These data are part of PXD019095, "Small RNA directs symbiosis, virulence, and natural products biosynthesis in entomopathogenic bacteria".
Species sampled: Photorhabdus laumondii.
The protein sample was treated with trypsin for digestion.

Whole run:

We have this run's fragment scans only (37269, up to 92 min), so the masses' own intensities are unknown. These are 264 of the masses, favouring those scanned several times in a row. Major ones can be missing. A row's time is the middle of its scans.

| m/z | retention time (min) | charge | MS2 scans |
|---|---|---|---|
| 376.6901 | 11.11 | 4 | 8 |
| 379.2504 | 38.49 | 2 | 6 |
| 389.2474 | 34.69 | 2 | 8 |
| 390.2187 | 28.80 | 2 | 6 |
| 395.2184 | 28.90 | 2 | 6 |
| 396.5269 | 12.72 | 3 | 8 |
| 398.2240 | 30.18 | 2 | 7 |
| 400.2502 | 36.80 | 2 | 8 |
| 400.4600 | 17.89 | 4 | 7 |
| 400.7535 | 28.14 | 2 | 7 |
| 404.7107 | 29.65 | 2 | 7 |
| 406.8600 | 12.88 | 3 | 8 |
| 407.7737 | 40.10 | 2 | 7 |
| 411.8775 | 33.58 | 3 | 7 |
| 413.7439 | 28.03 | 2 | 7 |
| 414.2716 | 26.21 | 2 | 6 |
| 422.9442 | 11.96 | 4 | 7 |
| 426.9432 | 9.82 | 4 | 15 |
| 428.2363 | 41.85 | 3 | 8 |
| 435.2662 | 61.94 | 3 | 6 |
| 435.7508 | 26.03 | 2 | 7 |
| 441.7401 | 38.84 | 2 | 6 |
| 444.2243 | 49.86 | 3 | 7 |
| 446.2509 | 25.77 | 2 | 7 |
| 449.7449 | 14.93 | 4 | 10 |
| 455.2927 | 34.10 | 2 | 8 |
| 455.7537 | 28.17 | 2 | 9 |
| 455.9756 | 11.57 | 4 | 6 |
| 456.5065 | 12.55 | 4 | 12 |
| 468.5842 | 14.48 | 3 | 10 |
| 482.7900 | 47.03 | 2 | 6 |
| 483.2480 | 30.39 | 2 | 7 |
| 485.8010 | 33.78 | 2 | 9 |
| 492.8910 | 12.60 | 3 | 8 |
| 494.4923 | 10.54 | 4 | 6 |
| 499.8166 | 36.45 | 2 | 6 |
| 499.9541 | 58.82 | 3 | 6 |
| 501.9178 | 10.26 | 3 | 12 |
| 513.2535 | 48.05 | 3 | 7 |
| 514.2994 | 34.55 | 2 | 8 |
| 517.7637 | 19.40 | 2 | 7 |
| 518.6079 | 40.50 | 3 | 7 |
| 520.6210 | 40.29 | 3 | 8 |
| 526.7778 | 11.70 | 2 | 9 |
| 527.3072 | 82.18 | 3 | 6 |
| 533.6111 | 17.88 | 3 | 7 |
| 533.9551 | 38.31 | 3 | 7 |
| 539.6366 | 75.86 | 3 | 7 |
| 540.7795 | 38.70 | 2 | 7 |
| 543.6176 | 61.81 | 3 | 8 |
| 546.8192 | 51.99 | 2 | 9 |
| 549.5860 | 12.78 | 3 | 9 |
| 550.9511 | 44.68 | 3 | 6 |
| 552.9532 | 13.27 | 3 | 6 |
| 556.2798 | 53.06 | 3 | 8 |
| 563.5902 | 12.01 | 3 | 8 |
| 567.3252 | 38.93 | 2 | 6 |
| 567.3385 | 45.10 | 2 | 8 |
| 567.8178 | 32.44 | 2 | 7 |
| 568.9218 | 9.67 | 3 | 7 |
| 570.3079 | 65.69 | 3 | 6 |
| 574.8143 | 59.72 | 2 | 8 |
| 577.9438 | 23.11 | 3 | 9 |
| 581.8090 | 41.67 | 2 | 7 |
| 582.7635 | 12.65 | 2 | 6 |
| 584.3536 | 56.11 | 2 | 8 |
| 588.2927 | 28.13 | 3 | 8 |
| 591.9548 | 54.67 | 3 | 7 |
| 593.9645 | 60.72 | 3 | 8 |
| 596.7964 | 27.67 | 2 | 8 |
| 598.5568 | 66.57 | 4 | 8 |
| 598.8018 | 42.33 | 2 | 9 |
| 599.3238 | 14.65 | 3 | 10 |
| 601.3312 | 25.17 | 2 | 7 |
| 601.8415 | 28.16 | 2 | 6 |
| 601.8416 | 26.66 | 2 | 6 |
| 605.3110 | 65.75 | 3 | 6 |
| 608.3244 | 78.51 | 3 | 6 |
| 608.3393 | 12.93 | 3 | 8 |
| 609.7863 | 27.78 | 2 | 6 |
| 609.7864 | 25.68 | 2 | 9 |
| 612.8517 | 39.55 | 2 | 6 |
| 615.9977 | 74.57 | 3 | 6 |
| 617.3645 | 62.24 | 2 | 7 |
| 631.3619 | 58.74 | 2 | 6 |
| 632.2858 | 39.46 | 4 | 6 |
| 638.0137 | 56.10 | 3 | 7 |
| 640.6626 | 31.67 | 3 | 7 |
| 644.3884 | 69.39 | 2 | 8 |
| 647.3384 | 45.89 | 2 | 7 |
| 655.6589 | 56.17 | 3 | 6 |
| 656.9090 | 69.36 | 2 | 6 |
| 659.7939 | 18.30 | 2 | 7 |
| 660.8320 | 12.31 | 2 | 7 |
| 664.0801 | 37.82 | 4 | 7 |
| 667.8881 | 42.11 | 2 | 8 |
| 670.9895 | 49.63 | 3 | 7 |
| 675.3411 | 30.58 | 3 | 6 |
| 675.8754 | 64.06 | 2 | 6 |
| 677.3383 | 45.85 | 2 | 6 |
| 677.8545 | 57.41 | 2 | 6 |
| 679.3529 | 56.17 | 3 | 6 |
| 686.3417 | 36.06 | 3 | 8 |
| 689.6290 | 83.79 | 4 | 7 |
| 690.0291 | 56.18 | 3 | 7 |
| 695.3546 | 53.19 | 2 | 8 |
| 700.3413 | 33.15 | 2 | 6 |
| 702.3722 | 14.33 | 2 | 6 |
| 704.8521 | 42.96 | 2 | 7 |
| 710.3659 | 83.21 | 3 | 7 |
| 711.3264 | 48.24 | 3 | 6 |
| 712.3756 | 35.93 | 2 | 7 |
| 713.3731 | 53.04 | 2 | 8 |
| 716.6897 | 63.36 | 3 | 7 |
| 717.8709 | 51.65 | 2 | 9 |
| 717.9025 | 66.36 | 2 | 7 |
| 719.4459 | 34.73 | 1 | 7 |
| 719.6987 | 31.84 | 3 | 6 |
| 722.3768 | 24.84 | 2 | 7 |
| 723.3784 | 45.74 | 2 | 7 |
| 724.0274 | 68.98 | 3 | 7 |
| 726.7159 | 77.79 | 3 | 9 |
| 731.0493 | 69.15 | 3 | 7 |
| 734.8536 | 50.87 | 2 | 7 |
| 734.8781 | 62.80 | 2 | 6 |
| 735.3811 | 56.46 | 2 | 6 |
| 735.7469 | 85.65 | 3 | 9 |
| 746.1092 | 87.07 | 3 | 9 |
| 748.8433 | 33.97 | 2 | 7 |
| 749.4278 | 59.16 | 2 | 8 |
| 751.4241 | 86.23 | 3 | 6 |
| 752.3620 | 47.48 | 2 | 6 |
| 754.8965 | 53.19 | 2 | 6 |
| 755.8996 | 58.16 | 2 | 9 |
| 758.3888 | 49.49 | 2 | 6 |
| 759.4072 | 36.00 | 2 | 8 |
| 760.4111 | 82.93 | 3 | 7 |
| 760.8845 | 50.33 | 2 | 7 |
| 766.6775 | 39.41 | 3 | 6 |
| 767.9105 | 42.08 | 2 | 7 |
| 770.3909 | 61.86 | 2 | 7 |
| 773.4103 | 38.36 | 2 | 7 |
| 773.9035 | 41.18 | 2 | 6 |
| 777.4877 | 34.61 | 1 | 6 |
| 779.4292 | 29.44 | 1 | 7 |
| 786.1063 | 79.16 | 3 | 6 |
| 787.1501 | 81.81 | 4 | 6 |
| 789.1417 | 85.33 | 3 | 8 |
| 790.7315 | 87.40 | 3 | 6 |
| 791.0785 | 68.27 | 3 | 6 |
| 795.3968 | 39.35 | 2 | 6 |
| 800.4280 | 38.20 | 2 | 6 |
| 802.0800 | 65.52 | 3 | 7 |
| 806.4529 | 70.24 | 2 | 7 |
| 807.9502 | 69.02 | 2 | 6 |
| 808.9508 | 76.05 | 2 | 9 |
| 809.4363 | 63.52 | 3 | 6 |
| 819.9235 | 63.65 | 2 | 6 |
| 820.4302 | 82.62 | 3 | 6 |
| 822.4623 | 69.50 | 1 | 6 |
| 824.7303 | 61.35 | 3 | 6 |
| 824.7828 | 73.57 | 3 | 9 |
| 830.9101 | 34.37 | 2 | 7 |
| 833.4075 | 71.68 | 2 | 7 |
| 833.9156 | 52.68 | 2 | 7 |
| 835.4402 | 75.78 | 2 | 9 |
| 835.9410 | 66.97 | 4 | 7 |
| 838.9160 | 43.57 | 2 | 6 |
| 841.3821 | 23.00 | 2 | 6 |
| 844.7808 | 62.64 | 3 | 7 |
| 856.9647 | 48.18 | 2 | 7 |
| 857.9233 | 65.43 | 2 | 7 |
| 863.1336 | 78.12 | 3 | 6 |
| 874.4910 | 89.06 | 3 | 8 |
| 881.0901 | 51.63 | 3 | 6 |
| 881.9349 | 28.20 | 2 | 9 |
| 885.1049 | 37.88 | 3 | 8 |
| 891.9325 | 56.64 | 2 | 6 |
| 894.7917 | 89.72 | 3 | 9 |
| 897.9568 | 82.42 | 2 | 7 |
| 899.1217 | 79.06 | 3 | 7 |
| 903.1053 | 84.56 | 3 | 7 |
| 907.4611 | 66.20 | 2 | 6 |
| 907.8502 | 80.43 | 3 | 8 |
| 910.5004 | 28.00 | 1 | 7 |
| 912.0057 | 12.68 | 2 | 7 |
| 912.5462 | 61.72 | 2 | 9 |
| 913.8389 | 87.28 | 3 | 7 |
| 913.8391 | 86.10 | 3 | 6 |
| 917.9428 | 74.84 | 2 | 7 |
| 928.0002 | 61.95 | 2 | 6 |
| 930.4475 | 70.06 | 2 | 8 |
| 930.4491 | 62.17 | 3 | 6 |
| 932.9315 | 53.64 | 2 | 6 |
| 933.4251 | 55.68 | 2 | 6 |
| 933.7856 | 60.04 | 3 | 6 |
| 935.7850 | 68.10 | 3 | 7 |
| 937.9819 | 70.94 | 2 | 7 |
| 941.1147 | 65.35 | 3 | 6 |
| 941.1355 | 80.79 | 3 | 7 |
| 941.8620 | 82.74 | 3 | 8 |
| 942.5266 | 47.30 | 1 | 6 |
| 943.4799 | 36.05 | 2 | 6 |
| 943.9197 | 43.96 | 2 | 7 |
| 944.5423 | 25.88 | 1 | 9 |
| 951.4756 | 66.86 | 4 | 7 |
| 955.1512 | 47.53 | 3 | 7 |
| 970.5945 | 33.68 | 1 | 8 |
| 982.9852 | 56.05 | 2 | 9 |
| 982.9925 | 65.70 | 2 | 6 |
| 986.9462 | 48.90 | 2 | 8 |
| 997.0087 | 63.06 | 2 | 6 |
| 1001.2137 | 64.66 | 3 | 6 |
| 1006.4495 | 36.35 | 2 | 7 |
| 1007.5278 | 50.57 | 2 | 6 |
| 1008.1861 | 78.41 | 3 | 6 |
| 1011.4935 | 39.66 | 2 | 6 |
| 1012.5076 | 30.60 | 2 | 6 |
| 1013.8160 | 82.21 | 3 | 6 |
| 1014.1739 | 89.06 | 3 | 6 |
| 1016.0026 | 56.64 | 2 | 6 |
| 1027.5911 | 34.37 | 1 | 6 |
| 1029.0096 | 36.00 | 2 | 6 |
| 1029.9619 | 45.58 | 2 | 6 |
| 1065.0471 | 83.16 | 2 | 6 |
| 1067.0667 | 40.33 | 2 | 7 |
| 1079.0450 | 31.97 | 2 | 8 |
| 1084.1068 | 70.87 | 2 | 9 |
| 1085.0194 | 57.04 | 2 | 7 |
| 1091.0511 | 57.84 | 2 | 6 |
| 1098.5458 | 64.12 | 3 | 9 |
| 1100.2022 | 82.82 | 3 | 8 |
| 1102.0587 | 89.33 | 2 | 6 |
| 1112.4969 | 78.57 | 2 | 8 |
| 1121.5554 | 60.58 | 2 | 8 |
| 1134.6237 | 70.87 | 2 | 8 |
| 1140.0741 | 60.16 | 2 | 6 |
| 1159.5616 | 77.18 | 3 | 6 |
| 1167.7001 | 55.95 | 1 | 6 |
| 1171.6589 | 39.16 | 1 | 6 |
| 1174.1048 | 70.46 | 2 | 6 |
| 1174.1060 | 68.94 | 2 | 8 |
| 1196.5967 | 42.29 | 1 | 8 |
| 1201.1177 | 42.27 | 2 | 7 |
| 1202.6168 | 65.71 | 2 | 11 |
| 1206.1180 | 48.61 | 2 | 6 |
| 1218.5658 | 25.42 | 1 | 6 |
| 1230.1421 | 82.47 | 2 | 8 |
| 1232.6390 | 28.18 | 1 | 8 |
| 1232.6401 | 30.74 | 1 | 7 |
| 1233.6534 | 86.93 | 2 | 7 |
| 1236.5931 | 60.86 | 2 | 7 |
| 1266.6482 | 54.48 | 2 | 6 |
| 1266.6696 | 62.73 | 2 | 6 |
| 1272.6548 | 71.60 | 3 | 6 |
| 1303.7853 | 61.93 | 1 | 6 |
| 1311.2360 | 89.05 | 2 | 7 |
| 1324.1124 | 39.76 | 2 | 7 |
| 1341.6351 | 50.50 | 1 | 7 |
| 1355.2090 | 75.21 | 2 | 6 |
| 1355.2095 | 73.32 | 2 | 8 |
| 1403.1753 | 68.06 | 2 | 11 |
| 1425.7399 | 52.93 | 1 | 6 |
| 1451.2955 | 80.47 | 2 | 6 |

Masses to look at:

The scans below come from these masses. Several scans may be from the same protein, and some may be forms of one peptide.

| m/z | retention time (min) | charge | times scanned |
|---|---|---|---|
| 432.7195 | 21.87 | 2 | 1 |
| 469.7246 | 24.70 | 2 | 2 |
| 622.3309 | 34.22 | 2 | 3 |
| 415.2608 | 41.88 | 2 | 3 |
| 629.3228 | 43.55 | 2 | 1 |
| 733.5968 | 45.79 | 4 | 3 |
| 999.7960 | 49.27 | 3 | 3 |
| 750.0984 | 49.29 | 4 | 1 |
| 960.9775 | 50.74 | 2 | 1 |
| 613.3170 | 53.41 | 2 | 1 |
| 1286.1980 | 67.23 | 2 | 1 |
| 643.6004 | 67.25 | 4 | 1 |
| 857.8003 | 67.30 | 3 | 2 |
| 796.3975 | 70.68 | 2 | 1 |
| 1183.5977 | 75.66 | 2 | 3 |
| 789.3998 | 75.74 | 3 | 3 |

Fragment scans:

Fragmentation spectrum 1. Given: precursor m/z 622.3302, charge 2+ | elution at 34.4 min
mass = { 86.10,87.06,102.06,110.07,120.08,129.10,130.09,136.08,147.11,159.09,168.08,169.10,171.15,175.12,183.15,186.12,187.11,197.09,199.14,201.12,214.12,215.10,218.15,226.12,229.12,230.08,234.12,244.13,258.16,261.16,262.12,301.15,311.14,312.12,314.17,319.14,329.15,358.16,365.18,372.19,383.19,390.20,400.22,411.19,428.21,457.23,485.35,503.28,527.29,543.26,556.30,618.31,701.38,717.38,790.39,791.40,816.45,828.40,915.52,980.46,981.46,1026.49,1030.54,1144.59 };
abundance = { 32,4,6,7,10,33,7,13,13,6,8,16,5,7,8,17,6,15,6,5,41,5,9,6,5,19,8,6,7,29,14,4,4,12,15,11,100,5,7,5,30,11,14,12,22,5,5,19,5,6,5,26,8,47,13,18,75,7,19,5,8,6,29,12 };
ID: VNDVVVDLENK
P(correct): 0.99
Source protein: Glyoxalase (elbB, A0A6L9JIK9)
Interpreted peaks:
ion	m/z
y1	147.11
y2	261.16
y3	390.20
y4	503.28
y5	618.31
y6	717.38
y7	816.45
y8	915.52
y9	1030.54
y10	1144.59
b2	214.12
b3	329.15
b4	428.21
b5	527.29
y1-H2O	129.10
y1-NH3	130.09
y2-NH3	244.13
y3-H2O	372.19
b2-NH3	197.09
b3-H2O	311.14
b3-NH3	312.12
b4-NH3	411.19
a2	186.12
a3	301.15
a4	400.22
internal VV-CO	171.15
internal DV-CO	187.11
internal VV	199.14
internal DL-CO	201.12
internal DV	215.10
internal DL	229.12
internal ND	230.08
internal DVV	314.17
internal DLE	358.16
internal VDLE	457.23
Imm-L/I	86.10
Imm-N	87.06
Imm-E	102.06

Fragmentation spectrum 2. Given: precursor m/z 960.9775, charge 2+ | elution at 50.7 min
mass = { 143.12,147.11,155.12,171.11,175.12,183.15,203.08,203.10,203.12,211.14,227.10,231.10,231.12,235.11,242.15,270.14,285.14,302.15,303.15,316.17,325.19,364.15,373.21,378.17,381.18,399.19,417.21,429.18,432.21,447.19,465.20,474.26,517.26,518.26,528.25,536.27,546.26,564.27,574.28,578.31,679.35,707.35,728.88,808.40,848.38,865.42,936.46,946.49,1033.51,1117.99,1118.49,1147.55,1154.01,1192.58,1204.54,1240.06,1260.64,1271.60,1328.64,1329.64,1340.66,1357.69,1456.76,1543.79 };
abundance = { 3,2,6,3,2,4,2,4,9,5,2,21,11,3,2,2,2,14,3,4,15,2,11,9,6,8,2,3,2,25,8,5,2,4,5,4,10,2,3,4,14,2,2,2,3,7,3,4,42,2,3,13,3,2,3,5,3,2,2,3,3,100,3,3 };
ID: TEFSVPLNPAGTEFQQR
P(correct): 0.99
Source protein: Methylated-DNA--protein-cysteine methyltransferase (ogt, Q7N770)
Interpreted peaks:
ion	m/z
y1	175.12
y4	578.31
y5	707.35
y6	808.40
y7	865.42
y8	936.46
y9	1033.51
y9²⁺	517.26
y10	1147.55
y10²⁺	574.28
y11	1260.64
y12	1357.69
y12²⁺	679.35
y13	1456.76
y13²⁺	728.88
y14	1543.79
b2	231.10
b3	378.17
b4	465.20
b5	564.27
y7-NH3	848.38
y12-NH3	1340.66
b4-H2O	447.19
b5-H2O	546.26
a2	203.10
a5	536.27
internal PL-CO	183.15
internal PL	211.14
internal FS	235.11
internal PLN	325.19
internal EFS	364.15
Another precursor seems to contribute: VMAVATASC(cam)AEDETIHNMPFEVTPEK (3+), giving y1 147.11, b2 231.12, b3 302.15, y3 373.21, y4 474.26, y8 946.49, y11 1328.64

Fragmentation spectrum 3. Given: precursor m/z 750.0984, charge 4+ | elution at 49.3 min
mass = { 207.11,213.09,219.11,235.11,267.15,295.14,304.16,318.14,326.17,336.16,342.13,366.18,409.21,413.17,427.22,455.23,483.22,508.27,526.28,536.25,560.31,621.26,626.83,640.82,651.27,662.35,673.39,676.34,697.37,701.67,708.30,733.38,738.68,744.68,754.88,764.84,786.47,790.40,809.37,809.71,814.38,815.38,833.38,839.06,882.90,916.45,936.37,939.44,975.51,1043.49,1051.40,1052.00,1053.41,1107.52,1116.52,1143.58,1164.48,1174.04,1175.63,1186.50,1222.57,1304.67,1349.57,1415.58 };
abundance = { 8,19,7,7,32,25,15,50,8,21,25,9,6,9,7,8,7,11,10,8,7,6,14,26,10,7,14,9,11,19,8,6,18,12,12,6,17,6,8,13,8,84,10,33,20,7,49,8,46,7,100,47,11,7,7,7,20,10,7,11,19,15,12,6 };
ID: TSFFAPDEPQLHVINHIN(deam)GEEMGEER
P(correct): 0.99
Source protein: Glyoxalase (elbB, A0A6L9JIK9)
Interpreted peaks:
ion	m/z
y2	304.16
y5	621.26
y8	936.37
y9	1051.40
y10	1164.48
y11²⁺	651.27
y12	1415.58
y12²⁺	708.30
y13²⁺	764.84
y14²⁺	814.38
y15²⁺	882.90
y16²⁺	939.44
y18²⁺	1052.00
y18³⁺	701.67
y19²⁺	1116.52
y19³⁺	744.68
y20²⁺	1174.04
y21²⁺	1222.57
y21³⁺	815.38
y22³⁺	839.06
b3	336.16
b4	483.22
y18-NH3²⁺	1043.49
y19-H2O²⁺	1107.52
b3-H2O	318.14
b5-H2O	536.25
a4	455.23
internal SF-CO	207.11
internal PD	213.09
internal FA	219.11
internal SF	235.11
internal FF-CO	267.15
internal FF	295.14
internal PDE	342.13
internal FFA	366.18
internal APDE	413.17

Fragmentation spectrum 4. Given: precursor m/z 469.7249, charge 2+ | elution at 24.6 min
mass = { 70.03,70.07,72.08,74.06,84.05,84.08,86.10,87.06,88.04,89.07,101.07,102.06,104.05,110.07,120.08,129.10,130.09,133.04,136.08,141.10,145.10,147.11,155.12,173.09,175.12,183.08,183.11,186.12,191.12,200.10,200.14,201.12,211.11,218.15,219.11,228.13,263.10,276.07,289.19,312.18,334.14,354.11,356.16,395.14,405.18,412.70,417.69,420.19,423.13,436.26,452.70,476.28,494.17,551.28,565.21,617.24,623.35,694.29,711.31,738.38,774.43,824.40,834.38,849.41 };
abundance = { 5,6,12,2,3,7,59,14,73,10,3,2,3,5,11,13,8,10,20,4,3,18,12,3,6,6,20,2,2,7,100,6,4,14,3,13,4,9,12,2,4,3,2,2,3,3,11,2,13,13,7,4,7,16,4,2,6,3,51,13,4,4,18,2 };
ID: NLC(cam)DFAAK
P(correct): 0.99
Source protein: Glyoxalase (elbB, A0A6L9JIK9)
Interpreted peaks:
ion	m/z
y1	147.11
y2	218.15
y3	289.19
y4	436.26
y5	551.28
y6	711.31
y6²⁺	356.16
y7	824.40
y7²⁺	412.70
b2	228.13
y1-H2O	129.10
y1-NH3	130.09
y2-NH3	201.12
y6-NH3	694.29
b2-NH3	211.11
a1	87.06
a2	200.14
internal FA-CO	191.12
internal FA	219.11
internal DF	263.10
internal C(cam)D	276.07
internal DFA	334.14
internal DFAA	405.18
internal C(cam)DF	423.13
internal C(cam)DFA	494.17
Imm-K-NH3	84.08
Imm-L/I	86.10
Imm-D	88.04
Imm-F	120.08
Imm-C(cam)	133.04

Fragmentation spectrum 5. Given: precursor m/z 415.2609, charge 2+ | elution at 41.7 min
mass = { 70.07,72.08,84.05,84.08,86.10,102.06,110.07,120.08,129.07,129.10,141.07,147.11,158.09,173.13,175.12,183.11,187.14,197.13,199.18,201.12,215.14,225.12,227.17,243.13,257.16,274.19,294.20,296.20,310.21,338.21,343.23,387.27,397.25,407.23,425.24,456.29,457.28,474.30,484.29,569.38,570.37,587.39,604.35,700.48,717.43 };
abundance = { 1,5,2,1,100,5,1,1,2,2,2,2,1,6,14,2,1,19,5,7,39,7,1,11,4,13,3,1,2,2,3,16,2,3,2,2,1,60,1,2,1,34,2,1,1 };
ID: ELLSLVR
P(correct): 0.99
Source protein: Glyoxalase (elbB, A0A6L9JIK9)
Interpreted peaks:
ion	m/z
y1	175.12
y2	274.19
y3	387.27
y4	474.30
y5	587.39
y5²⁺	294.20
y6	700.48
b2	243.13
y1-NH3	158.09
y2-NH3	257.16
y4-H2O	456.29
y4-NH3	457.28
y5-H2O	569.38
b2-H2O	225.12
b3-H2O	338.21
b4-H2O	425.24
a1	102.06
a2	215.14
internal LS-CO	173.13
internal LS-H2O	183.11
internal LL-CO	199.18
internal LS	201.12
internal LL	227.17
Imm-V	72.08
Imm-E-H2O	84.05
Imm-L/I	86.10

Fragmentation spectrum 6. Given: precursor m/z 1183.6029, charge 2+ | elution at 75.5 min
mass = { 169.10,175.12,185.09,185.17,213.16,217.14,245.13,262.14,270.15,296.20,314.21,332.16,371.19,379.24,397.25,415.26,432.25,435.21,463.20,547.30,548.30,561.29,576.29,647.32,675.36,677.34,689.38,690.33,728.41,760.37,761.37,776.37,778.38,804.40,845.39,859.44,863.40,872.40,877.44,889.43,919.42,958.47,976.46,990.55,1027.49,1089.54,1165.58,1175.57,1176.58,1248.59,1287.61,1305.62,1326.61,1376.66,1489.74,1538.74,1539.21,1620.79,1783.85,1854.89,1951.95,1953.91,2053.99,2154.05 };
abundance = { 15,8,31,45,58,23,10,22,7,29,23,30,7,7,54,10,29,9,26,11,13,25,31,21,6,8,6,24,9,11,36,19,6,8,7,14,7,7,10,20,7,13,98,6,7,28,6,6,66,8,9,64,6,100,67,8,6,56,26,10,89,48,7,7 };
ID: IVTTPAYMLAESISQAEEGIDK
P(correct): 0.90
Source protein: Glyoxalase (elbB, A0A6L9JIK9)
Interpreted peaks:
ion	m/z
y2	262.14
y4	432.25
y5	561.29
y6	690.33
y7	761.37
y8	889.43
y9	976.46
y10	1089.54
y11	1176.58
y12	1305.62
y13	1376.66
y14	1489.74
y15	1620.79
y16	1783.85
y17	1854.89
y18	1951.95
b2	213.16
b3	314.21
b4	415.26
b8	877.44
y8-NH3	872.40
y12-H2O	1287.61
b3-H2O	296.20
b4-H2O	397.25
b7-H2O	728.41
b8-H2O	859.44
a2	185.17
internal PA	169.10
internal ML-CO	217.14
internal ML	245.13
internal TPA	270.15
internal PAY	332.16
internal TTPA	371.19
internal PAYM	463.20
internal PAYML	576.29
internal PAYMLA	647.32

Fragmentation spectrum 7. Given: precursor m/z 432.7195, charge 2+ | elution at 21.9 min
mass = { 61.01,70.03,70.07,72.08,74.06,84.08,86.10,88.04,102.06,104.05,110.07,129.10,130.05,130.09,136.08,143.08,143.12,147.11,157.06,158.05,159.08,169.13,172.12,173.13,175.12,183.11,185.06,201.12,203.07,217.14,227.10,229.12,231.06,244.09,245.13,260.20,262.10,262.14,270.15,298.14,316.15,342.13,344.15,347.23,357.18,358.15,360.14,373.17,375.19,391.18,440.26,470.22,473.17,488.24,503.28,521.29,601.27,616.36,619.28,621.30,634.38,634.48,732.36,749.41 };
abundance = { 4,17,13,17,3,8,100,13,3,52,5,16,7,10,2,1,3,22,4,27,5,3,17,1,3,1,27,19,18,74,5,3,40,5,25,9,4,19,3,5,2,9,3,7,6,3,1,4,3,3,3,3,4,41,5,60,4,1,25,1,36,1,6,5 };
ID: ETSADTLK
P(correct): 0.55
Source protein: Photorhabdus luminescens subsp. laumondii TTO1 complete genome segment 12/17 (plu3427, Q7N1P4), if the peptide is right
Interpreted peaks:
ion	m/z
y1	147.11
y2	260.20
y1-H2O	129.10
y1-NH3	130.09
a1	102.06
Imm-T	74.06
Imm-K-NH3	84.08
Imm-L/I	86.10
Imm-D	88.04
Another precursor seems to contribute: MLMPEDK (2+), giving b2 245.13, y2 262.14, y3 391.18, y4 488.24, y5 619.28, y6 732.36

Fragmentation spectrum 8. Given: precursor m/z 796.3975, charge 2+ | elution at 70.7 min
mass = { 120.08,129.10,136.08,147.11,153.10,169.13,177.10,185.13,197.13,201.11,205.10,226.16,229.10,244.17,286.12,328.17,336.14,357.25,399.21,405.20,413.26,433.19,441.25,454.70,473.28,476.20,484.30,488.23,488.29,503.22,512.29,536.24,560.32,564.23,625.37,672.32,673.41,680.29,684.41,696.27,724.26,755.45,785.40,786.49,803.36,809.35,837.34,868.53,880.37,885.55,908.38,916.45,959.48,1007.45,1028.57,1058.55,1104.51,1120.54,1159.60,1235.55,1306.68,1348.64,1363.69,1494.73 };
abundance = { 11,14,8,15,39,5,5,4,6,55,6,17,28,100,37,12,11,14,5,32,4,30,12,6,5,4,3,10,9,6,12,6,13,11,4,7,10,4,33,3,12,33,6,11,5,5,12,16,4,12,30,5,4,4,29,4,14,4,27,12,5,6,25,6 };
ID: PMGFMC(cam)IAPVMLPK
P(correct): 0.99
Source protein: Glyoxalase (elbB, A0A6L9JIK9)
Interpreted peaks:
ion	m/z
y1	147.11
y2	244.17
y3	357.25
y4	488.29
y6	684.41
y7	755.45
y8	868.53
y9	1028.57
y10	1159.60
y11	1306.68
y12	1363.69
y13	1494.73
b2	229.10
b3	286.12
b4	433.19
b5	564.23
b6	724.26
b7	837.34
b8	908.38
b10	1104.51
b11	1235.55
b12	1348.64
y1-H2O	129.10
y2-H2O	226.16
a2	201.11
a4	405.20
a5	536.24
a6	696.27
a7	809.35
internal PV-CO	169.13
internal GF-CO	177.10
internal IA	185.13
internal PV	197.13
internal GF	205.10
internal PVM	328.17
internal MGF	336.14
internal APVM	399.21
internal PVML	441.25
internal MC(cam)IA	476.20
Imm-F	120.08

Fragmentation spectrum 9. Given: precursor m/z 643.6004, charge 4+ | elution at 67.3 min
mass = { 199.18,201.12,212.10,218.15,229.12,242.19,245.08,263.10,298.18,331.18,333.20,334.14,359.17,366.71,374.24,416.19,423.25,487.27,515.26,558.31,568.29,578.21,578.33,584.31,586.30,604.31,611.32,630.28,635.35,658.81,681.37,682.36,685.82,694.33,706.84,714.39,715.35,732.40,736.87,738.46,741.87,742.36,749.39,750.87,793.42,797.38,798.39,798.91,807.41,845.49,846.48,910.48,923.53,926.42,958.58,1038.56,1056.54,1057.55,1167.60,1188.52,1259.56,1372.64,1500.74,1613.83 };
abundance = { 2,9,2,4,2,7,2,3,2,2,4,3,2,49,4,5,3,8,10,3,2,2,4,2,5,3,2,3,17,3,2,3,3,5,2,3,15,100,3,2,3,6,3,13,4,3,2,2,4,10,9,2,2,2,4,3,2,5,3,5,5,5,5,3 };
ID: IKPLSQANADEFDALIIPGGFGVAK
P(correct): 0.99
Source protein: Glyoxalase (elbB, A0A6L9JIK9)
Interpreted peaks:
ion	m/z
y2	218.15
y4	374.24
y6	578.33
y7	635.35
y8	732.40
y8²⁺	366.71
y9	845.49
y9²⁺	423.25
y10	958.58
b2	242.19
b7	738.46
b9	923.53
b10	1038.56
b11	1167.60
b11²⁺	584.31
b13²⁺	715.35
b14	1500.74
b14²⁺	750.87
b15	1613.83
b15²⁺	807.41
y2-NH3	201.12
b13-NH3²⁺	706.84
b14-H2O²⁺	741.87
b14-NH3²⁺	742.36
b15-NH3²⁺	798.91
internal PGG	212.10
internal DE	245.08
internal FD	263.10
internal PLS	298.18
internal FDA	334.14
internal PGGF	359.17
internal PGGFG	416.19
internal PGGFGV	515.26
internal PLSQAN	611.32

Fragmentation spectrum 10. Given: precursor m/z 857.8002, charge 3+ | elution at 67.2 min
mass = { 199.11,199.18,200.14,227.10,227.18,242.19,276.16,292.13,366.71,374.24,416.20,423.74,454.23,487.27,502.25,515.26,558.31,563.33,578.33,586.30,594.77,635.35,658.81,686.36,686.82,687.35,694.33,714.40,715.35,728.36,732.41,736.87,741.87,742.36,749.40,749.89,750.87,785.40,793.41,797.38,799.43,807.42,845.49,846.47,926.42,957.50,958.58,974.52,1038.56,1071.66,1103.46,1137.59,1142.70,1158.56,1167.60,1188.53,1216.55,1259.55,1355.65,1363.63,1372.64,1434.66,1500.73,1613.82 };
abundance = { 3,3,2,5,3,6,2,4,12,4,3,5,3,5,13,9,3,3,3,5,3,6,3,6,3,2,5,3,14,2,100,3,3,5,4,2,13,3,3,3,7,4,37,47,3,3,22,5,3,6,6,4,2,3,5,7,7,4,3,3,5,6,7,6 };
Same neutral mass as scan 9, at another charge and at about the same time. Recurring here: that scan's b15²⁺, y4, y6, y7, y8, y8²⁺, y9 and y10.
ID: IKPLSQANADEFDALIIPGGFGVAK
P(correct): 0.90
Source protein: Glyoxalase (elbB, A0A6L9JIK9)
Interpreted peaks:
ion	m/z
y4	374.24
y6	578.33
y7	635.35
y8	732.41
y8²⁺	366.71
y9	845.49
y10	958.58
y11	1071.66
y12	1142.70
b2	242.19
b10	1038.56
b11	1167.60
b13²⁺	715.35
b14	1500.73
b14²⁺	750.87
b15	1613.82
b15²⁺	807.42
y2-H2O	200.14
b14-H2O²⁺	741.87
b14-NH3²⁺	742.36
internal LI-CO	199.18
internal LI	227.18
internal PGGFG	416.20
internal PGGFGV	515.26

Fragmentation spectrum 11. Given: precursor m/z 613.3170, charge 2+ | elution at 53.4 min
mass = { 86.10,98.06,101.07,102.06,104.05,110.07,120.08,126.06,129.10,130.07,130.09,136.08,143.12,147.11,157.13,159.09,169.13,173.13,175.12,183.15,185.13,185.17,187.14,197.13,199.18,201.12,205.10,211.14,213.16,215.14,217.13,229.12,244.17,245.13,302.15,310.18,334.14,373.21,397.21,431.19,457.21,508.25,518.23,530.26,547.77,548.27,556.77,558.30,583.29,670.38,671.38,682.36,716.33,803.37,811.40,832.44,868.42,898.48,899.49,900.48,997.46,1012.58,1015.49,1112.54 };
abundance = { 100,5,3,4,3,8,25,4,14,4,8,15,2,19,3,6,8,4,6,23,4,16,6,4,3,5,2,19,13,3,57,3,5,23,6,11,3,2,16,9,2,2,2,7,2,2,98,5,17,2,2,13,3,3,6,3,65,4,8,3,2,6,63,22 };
ID: IPFGEVWSYK
P(correct): 0.99
Source protein: Methylated-DNA--protein-cysteine methyltransferase (ogt, Q7N770)
Interpreted peaks:
ion	m/z
y1	147.11
y2	310.18
y3	397.21
y4	583.29
y5	682.36
y6	811.40
y7	868.42
y8	1015.49
y8²⁺	508.25
y9	1112.54
y9²⁺	556.77
b2	211.14
y1-H2O	129.10
y1-NH3	130.09
y9-H2O²⁺	547.77
a2	183.15
internal EV-CO	201.12
internal FG	205.10
internal PF-CO	217.13
internal EV	229.12
internal PF	245.13
internal PFG	302.15
internal FGE	334.14
internal PFGE	431.19
internal PFGEV	530.26
internal PFGEVW	716.33
Imm-L/I	86.10
Imm-E	102.06
Imm-F	120.08
Imm-Y	136.08
Imm-W	159.09
y9-H2O²⁺ iso1	548.27

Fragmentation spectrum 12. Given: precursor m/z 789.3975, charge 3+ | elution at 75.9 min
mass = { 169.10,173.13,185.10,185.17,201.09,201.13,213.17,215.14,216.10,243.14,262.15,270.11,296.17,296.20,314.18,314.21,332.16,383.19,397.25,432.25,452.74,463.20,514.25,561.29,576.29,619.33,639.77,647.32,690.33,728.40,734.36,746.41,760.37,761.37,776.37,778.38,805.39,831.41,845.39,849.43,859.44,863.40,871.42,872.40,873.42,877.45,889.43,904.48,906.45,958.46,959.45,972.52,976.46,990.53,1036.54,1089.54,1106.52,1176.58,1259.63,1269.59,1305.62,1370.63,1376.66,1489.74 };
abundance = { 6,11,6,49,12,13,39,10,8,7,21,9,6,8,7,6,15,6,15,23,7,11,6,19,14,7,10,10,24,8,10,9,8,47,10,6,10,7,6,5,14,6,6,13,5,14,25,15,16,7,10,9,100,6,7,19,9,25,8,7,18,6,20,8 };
Same neutral mass as scan 6, at another charge and at about the same time. The peaks in common include scan 6's y7, y8, y9, y10, y11, y12, y13 and y14.
ID: IVTTPAYMLAESISQAEEGIDK
P(correct): 0.99
Source protein: Glyoxalase (elbB, A0A6L9JIK9)
Interpreted peaks:
ion	m/z
y4	432.25
y5	561.29
y6	690.33
y7	761.37
y8	889.43
y9	976.46
y10	1089.54
y11	1176.58
y12	1305.62
y13	1376.66
y14	1489.74
b7	746.41
b8	877.45
b9	990.53
y8-H2O	871.42
y8-NH3	872.40
y9-H2O	958.46
b4-H2O	397.25
b7-H2O	728.40
b8-H2O	859.44
b9-H2O	972.52
b12-H2O	1259.63
internal LAE-H2O	296.17
internal LAE	314.18
internal PAY	332.16
internal PAYM	463.20
internal PAYML	576.29
internal PAYMLA	647.32
y8-NH3 iso1	873.42

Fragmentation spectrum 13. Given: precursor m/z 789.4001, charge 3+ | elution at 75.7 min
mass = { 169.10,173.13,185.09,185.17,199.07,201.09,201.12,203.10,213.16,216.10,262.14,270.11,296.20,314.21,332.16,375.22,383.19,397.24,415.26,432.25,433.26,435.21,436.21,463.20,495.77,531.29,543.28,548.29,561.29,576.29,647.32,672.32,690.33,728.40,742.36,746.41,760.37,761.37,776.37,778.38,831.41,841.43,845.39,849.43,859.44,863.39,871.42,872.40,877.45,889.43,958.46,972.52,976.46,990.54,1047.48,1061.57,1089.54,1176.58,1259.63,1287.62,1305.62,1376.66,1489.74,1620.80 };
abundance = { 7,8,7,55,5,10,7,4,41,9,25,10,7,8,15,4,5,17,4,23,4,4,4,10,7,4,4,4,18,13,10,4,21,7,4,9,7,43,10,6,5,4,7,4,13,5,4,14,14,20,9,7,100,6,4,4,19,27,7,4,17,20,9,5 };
Same precursor as scan 12 and at about the same time. Shared peaks include that scan's y7, y8, y9, y10, y11, y12, y13 and y14.
ID: IVTTPAYMLAESISQAEEGIDK
P(correct): 0.99
Source protein: Glyoxalase (elbB, A0A6L9JIK9)
Interpreted peaks:
ion	m/z
y2	262.14
y3	375.22
y4	432.25
y5	561.29
y6	690.33
y7	761.37
y8	889.43
y9	976.46
y10	1089.54
y11	1176.58
y12	1305.62
y13	1376.66
y14	1489.74
b2	213.16
b3	314.21
b4	415.26
b7	746.41
b8	877.45
b9	990.54
b10	1061.57
y5-H2O	543.28
y6-H2O	672.32
y8-H2O	871.42
y8-NH3	872.40
y8-H2O²⁺	436.21
b3-H2O	296.20
b4-H2O	397.24
b7-H2O	728.40
b8-H2O	859.44
b9-H2O	972.52
b12-H2O	1259.63
a2	185.17
internal PA	169.10
internal VT-CO	173.13
internal TT-H2O	185.09
internal AE	201.09
internal VT	201.12
internal TT	203.10
internal SQ	216.10
internal PAY	332.16
internal PAYM	463.20
internal PAYML	576.29
internal PAYMLA	647.32
y4 iso1	433.26

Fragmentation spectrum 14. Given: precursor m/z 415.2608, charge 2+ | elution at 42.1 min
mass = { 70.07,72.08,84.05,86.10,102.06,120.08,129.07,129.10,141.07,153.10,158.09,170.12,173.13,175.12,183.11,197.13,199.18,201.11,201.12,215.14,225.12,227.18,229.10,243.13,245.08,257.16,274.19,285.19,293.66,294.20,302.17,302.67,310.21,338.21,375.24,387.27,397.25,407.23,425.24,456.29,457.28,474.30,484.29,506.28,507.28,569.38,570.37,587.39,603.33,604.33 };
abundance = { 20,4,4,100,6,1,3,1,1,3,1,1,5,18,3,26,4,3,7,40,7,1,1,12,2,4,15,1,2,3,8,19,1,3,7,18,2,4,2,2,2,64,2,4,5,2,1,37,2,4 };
Same precursor as scan 5 and at about the same time. Recurring here: that scan's b2, y1, y2, y3, y4, y5 and y5²⁺.
ID: ELLSLVR
P(correct): 0.99
Source protein: Glyoxalase (elbB, A0A6L9JIK9)
Interpreted peaks:
ion	m/z
y1	175.12
y2	274.19
y3	387.27
y4	474.30
y5	587.39
y5²⁺	294.20
b2	243.13
y1-NH3	158.09
y2-NH3	257.16
y4-H2O	456.29
y4-NH3	457.28
y5-H2O	569.38
y5-H2O²⁺	285.19
b2-H2O	225.12
b3-H2O	338.21
b4-H2O	425.24
a1	102.06
a2	215.14
internal LS-CO	173.13
internal LS-H2O	183.11
internal LL-CO	199.18
internal LS	201.12
internal LL	227.18
Imm-V	72.08
Imm-E-H2O	84.05
Imm-L/I	86.10

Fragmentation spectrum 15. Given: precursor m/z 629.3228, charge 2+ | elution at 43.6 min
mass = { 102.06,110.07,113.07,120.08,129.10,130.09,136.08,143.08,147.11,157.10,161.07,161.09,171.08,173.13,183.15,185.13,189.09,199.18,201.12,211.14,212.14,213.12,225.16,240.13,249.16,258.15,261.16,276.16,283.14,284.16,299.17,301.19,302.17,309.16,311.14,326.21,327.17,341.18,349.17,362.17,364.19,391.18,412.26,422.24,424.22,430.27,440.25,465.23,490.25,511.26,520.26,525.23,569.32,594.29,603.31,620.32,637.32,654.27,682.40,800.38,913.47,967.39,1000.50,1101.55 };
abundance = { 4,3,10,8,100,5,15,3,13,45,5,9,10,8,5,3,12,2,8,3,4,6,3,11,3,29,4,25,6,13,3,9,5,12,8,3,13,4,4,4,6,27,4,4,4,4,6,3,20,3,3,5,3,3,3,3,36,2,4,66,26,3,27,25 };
ID: GVTSLYFVDEK
P(correct): 0.99
Source protein: Methylated-DNA--protein-cysteine methyltransferase (ogt, Q7N770)
Interpreted peaks:
ion	m/z
y1	147.11
y2	276.16
y3	391.18
y4	490.25
y5	637.32
y6	800.38
y7	913.47
y8	1000.50
y9	1101.55
b2	157.10
b3	258.15
y1-NH3	130.09
b3-H2O	240.13
b4-H2O	327.17
b5-H2O	440.25
b6-H2O	603.31
a2	129.10
p-H2O²⁺	620.32
internal TS-CO	161.09
internal TS-H2O	171.08
internal VT-CO	173.13
internal TS	189.09
internal VT	201.12
internal YF-CO	283.14
internal TSL-H2O	284.16
internal TSL	302.17
internal YF	311.14
internal FVD	362.17
internal SLY	364.19
internal LYF	424.22
internal TSLY	465.23
internal SLYF	511.26
internal YFVD	525.23
Imm-E	102.06
Imm-F	120.08
Imm-Y	136.08

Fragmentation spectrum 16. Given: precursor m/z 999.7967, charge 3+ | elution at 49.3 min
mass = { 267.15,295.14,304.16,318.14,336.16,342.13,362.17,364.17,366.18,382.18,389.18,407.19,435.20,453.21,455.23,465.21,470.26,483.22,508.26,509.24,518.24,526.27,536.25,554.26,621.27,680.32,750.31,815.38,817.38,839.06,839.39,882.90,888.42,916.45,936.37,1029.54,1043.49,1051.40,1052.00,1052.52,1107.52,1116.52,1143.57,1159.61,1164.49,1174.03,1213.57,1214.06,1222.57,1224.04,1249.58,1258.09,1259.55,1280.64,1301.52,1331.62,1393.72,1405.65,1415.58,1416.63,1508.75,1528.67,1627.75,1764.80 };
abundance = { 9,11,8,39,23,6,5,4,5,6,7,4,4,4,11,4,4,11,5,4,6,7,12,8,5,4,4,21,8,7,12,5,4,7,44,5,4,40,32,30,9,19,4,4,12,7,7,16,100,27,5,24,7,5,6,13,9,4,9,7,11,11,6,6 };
The same neutral mass as scan 3, in a different charge state and at about the same time. Shared peaks include that scan's y9, y10, y12, y15²⁺, y18²⁺, y19²⁺, y20²⁺ and y21²⁺.
ID: TSFFAPDEPQLHVINHIN(deam)GEEMGEER
P(correct): 0.99
Source protein: Glyoxalase (elbB, A0A6L9JIK9)
Interpreted peaks:
ion	m/z
y2	304.16
y5	621.27
y6	750.31
y8	936.37
y9	1051.40
y10	1164.49
y12	1415.58
y13	1528.67
y14	1627.75
y15	1764.80
y15²⁺	882.90
y18²⁺	1052.00
y19²⁺	1116.52
y20²⁺	1174.03
y21²⁺	1222.57
y22²⁺	1258.09
y23²⁺	1331.62
b3	336.16
b4	483.22
b5	554.26
y18-NH3²⁺	1043.49
y19-H2O²⁺	1107.52
y21-NH3²⁺	1214.06
b3-H2O	318.14
b4-H2O	465.21
b5-H2O	536.25
a4	455.23
a5	526.27
internal FF-CO	267.15
internal FF	295.14
internal PDE	342.13
internal SFF-H2O	364.17
internal FFA	366.18
internal SFF	382.18
internal SFFA	453.21
internal PDEPQL	680.32
y18²⁺ iso1	1052.52

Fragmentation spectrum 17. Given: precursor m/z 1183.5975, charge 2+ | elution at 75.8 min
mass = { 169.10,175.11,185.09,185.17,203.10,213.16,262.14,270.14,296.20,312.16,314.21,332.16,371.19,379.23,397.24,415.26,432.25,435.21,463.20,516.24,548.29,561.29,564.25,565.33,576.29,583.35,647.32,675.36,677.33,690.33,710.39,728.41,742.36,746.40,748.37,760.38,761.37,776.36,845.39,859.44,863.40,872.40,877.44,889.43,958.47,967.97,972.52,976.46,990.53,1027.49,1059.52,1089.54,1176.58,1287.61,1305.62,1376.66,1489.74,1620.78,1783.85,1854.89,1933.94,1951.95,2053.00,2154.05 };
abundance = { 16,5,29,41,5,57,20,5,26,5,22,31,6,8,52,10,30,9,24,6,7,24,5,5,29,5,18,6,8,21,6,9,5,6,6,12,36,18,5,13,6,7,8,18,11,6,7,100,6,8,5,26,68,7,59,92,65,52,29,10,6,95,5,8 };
Same neutral mass as scan 13, at another charge and at about the same time. Recurring here: that scan's y7, y8, y9, y10, y11, y12, y13 and y14.
ID: IVTTPAYMLAESISQAEEGIDK
P(correct): 0.99
Source protein: Glyoxalase (elbB, A0A6L9JIK9)
Interpreted peaks:
ion	m/z
y2	262.14
y4	432.25
y5	561.29
y6	690.33
y7	761.37
y8	889.43
y9	976.46
y10	1089.54
y11	1176.58
y12	1305.62
y13	1376.66
y14	1489.74
y15	1620.78
y16	1783.85
y17	1854.89
y18	1951.95
y19	2053.00
y20	2154.05
b2	213.16
b3	314.21
b4	415.26
b6	583.35
b9	990.53
y8-NH3	872.40
y12-H2O	1287.61
y18-H2O	1933.94
y18-NH3²⁺	967.97
b3-H2O	296.20
b4-H2O	397.24
b6-H2O	565.33
b7-H2O	728.41
b8-H2O	859.44
b9-H2O	972.52
a2	185.17
internal PA	169.10
internal TT-CO	175.11
internal TT-H2O	185.09
internal TT	203.10
internal TPA	270.14
internal PAY	332.16
internal TTPA	371.19
internal PAYM	463.20
internal PAYML	576.29
internal PAYMLA	647.32

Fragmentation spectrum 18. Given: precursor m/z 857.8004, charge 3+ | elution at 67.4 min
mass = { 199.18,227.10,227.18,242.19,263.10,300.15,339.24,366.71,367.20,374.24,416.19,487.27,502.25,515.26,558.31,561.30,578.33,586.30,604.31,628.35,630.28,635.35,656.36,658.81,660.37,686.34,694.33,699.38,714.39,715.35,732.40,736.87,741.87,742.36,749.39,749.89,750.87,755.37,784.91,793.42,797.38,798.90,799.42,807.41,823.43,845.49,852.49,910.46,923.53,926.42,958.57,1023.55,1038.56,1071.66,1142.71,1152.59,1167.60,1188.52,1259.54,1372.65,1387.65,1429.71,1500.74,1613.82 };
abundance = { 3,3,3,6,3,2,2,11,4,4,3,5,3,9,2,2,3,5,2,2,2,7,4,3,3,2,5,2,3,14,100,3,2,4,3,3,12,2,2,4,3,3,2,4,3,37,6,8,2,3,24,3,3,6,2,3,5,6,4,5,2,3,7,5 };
The same precursor as scan 10 and at about the same time. Recurring here: scan 10's y4, y6, y7, y8, y8²⁺, y9, y10 and y11.
ID: IKPLSQANADEFDALIIPGGFGVAK
P(correct): 0.99
Source protein: Glyoxalase (elbB, A0A6L9JIK9)
Interpreted peaks:
ion	m/z
y4	374.24
y6	578.33
y7	635.35
y8	732.40
y8²⁺	366.71
y9	845.49
y10	958.57
y11	1071.66
b2	242.19
b3	339.24
b8	852.49
b9	923.53
b10	1038.56
b11	1167.60
b13	1429.71
b13²⁺	715.35
b14	1500.74
b14²⁺	750.87
b15	1613.82
b15²⁺	807.41
y6-NH3	561.30
b14-H2O²⁺	741.87
b14-NH3²⁺	742.36
b15-NH3²⁺	798.90
internal LI-CO	199.18
internal LI	227.18
internal FD	263.10
internal DAL	300.15
internal PGGFG	416.19
internal PGGFGV	515.26
y8²⁺ iso1	367.20
b15-NH3²⁺ iso1	799.42
Another precursor seems to contribute: ADVEKLPVPDPEMELSYVTDAVR (3+), giving b6 656.36, y6 660.37, y7 823.43, y8 910.46, y9 1023.55, y10 1152.59

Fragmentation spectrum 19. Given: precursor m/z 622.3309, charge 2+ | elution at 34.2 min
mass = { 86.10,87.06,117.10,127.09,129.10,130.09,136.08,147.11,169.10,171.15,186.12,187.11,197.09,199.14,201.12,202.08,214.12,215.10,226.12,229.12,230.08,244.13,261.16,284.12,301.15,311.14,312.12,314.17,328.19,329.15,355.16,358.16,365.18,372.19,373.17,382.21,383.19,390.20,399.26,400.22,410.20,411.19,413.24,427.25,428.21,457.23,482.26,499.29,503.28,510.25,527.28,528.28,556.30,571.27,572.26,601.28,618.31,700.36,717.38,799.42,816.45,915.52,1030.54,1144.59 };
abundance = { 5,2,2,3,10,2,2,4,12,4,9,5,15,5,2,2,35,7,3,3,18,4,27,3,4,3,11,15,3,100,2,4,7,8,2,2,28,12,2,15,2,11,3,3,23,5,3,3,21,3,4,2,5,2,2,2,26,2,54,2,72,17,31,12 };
Same precursor as scan 1 and at about the same time. Recurring here: that scan's y3, y4, y5, y6, y7, y8, y9 and y10.
ID: VNDVVVDLENK
P(correct): 0.99
Source protein: Glyoxalase (elbB, A0A6L9JIK9)
Interpreted peaks:
ion	m/z
y1	147.11
y2	261.16
y3	390.20
y4	503.28
y5	618.31
y6	717.38
y7	816.45
y8	915.52
y9	1030.54
y10	1144.59
b2	214.12
b3	329.15
b4	428.21
b5	527.28
y1-H2O	129.10
y1-NH3	130.09
y2-NH3	244.13
y3-H2O	372.19
y3-NH3	373.17
y5-NH3	601.28
y6-NH3	700.36
y7-NH3	799.42
b2-NH3	197.09
b3-H2O	311.14
b3-NH3	312.12
b4-H2O	410.20
b4-NH3	411.19
b5-NH3	510.25
a2	186.12
a3	301.15
a4	400.22
a5	499.29
internal VV-CO	171.15
internal DV-CO	187.11
internal VV	199.14
internal DL-CO	201.12
internal ND-CO	202.08
internal DV	215.10
internal DL	229.12
internal ND	230.08
internal DVV	314.17
internal VDL	328.19
internal DLE	358.16
internal DVVV	413.24
internal VVDL	427.25
internal VDLE	457.23
Imm-L/I	86.10
Imm-N	87.06

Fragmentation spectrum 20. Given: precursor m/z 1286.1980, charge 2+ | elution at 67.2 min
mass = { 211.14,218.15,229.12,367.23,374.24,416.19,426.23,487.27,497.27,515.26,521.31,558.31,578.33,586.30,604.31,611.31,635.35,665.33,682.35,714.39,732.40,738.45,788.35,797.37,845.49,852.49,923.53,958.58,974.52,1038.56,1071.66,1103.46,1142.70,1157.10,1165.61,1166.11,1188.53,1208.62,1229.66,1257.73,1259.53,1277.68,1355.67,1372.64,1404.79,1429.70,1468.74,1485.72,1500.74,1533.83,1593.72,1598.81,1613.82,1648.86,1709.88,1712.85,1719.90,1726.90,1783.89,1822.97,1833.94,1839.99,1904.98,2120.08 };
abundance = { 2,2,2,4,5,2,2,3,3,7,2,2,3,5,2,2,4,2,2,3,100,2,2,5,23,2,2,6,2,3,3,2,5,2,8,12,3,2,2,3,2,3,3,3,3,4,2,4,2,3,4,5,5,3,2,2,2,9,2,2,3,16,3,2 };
The same neutral mass as scan 18, in a different charge state and at about the same time. Shared peaks include that scan's b15, y4, y6, y7, y8, y9, y10 and y11.
ID: IKPLSQANADEFDALIIPGGFGVAK
P(correct): 0.99
Source protein: Glyoxalase (elbB, A0A6L9JIK9)
Interpreted peaks:
ion	m/z
y2	218.15
y4	374.24
y5	521.31
y6	578.33
y7	635.35
y8	732.40
y9	845.49
y10	958.58
y11	1071.66
y12	1142.70
y13	1257.73
y14	1404.79
y15	1533.83
y16	1648.86
y17	1719.90
y18	1833.94
y19	1904.98
y21	2120.08
y23²⁺	1165.61
y24²⁺	1229.66
b7	738.45
b8	852.49
b9	923.53
b10	1038.56
b13	1429.70
b14	1500.74
b15	1613.82
b16	1726.90
b17	1839.99
y23-NH3²⁺	1157.10
b16-NH3	1709.88
b17-NH3	1822.97
p-NH3²⁺	1277.68
internal PL	211.14
internal PGGFG	416.19
internal PLSQ	426.23
internal PLSQA	497.27
internal PGGFGV	515.26
internal PLSQAN	611.31
y23²⁺ iso1	1166.11

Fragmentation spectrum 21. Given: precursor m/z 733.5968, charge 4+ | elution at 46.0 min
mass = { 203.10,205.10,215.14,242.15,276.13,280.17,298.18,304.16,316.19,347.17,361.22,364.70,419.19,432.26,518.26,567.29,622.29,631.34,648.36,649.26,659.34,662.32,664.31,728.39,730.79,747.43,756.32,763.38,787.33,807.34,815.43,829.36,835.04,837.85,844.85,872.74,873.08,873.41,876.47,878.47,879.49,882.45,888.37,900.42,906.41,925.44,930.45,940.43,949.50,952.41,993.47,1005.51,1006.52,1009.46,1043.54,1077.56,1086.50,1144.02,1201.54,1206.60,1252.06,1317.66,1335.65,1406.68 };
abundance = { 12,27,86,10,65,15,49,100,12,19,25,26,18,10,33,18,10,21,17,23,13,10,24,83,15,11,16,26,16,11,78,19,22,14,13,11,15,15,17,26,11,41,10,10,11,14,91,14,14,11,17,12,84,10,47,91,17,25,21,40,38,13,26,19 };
ID: no reliable match

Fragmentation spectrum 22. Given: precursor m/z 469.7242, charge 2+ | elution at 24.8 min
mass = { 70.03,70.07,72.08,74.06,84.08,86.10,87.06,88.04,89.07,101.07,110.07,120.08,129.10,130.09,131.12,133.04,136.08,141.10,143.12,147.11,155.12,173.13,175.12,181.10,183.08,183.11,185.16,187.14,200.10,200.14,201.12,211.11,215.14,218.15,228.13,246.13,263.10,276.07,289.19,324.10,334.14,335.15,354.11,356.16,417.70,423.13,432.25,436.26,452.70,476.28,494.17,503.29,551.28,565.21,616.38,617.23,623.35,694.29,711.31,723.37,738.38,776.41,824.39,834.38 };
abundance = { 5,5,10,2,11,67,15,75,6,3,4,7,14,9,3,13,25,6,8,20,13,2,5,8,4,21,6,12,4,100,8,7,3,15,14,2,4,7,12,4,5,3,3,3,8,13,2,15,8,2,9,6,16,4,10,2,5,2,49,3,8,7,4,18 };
The same precursor as scan 4 and at about the same time. Recurring here: that scan's y1, y2, y3, y4, y5, y6, y6²⁺ and y7.
ID: NLC(cam)DFAAK
P(correct): 0.99
Source protein: Glyoxalase (elbB, A0A6L9JIK9)
Interpreted peaks:
ion	m/z
y1	147.11
y2	218.15
y3	289.19
y4	436.26
y5	551.28
y6	711.31
y6²⁺	356.16
y7	824.39
b2	228.13
y1-H2O	129.10
y1-NH3	130.09
y2-NH3	201.12
y6-NH3	694.29
b2-NH3	211.11
a1	87.06
a2	200.14
internal DF	263.10
internal C(cam)D	276.07
internal DFA	334.14
internal C(cam)DF	423.13
internal C(cam)DFA	494.17
Imm-K-NH3	84.08
Imm-L/I	86.10
Imm-D	88.04
Imm-F	120.08
Imm-C(cam)	133.04

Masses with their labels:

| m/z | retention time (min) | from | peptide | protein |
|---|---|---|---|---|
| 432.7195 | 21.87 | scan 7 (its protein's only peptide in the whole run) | ETSADTLK (uncertain) | Photorhabdus luminescens subsp. laumondii TTO1 complete genome segment 12/17 (Q7N1P4), if the peptide is right (rests on one peptide) |
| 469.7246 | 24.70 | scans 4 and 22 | NLC(cam)DFAAK | elbB |
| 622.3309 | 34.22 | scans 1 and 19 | VNDVVVDLENK | elbB |
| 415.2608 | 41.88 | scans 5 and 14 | ELLSLVR | elbB |
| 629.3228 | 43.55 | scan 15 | GVTSLYFVDEK | ogt |
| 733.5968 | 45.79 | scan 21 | unknown | - |
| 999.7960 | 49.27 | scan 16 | TSFFAPDEPQLHVINHIN(deam)GEEMGEER | elbB |
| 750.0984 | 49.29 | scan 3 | TSFFAPDEPQLHVINHIN(deam)GEEMGEER | elbB |
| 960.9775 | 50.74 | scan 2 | TEFSVPLNPAGTEFQQR | ogt |
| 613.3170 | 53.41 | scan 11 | IPFGEVWSYK | ogt |
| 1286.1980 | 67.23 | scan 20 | IKPLSQANADEFDALIIPGGFGVAK | elbB |
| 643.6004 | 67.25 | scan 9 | IKPLSQANADEFDALIIPGGFGVAK | elbB |
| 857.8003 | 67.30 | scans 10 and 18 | IKPLSQANADEFDALIIPGGFGVAK | elbB |
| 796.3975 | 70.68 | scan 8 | PMGFMC(cam)IAPVMLPK | elbB |
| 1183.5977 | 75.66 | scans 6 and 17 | IVTTPAYMLAESISQAEEGIDK | elbB |
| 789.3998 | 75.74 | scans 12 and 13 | IVTTPAYMLAESISQAEEGIDK | elbB |

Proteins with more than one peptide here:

- Scans 1, 3, 4, 5, 6, 8, 9, 10, 12, 13, 14, 16, 17, 18, 19, 20 and 22: 7 peptides of Glyoxalase (elbB, A0A6L9JIK9). These scans cover residues 36-61, 75-107, 116-122, 130-143 and 175-207 of its 217 residues.
- Scans 2, 11 and 15: 3 peptides of Methylated-DNA--protein-cysteine methyltransferase (ogt, Q7N770). These scans cover residues 25-35, 61-77 and 85-94 of its 153 residues.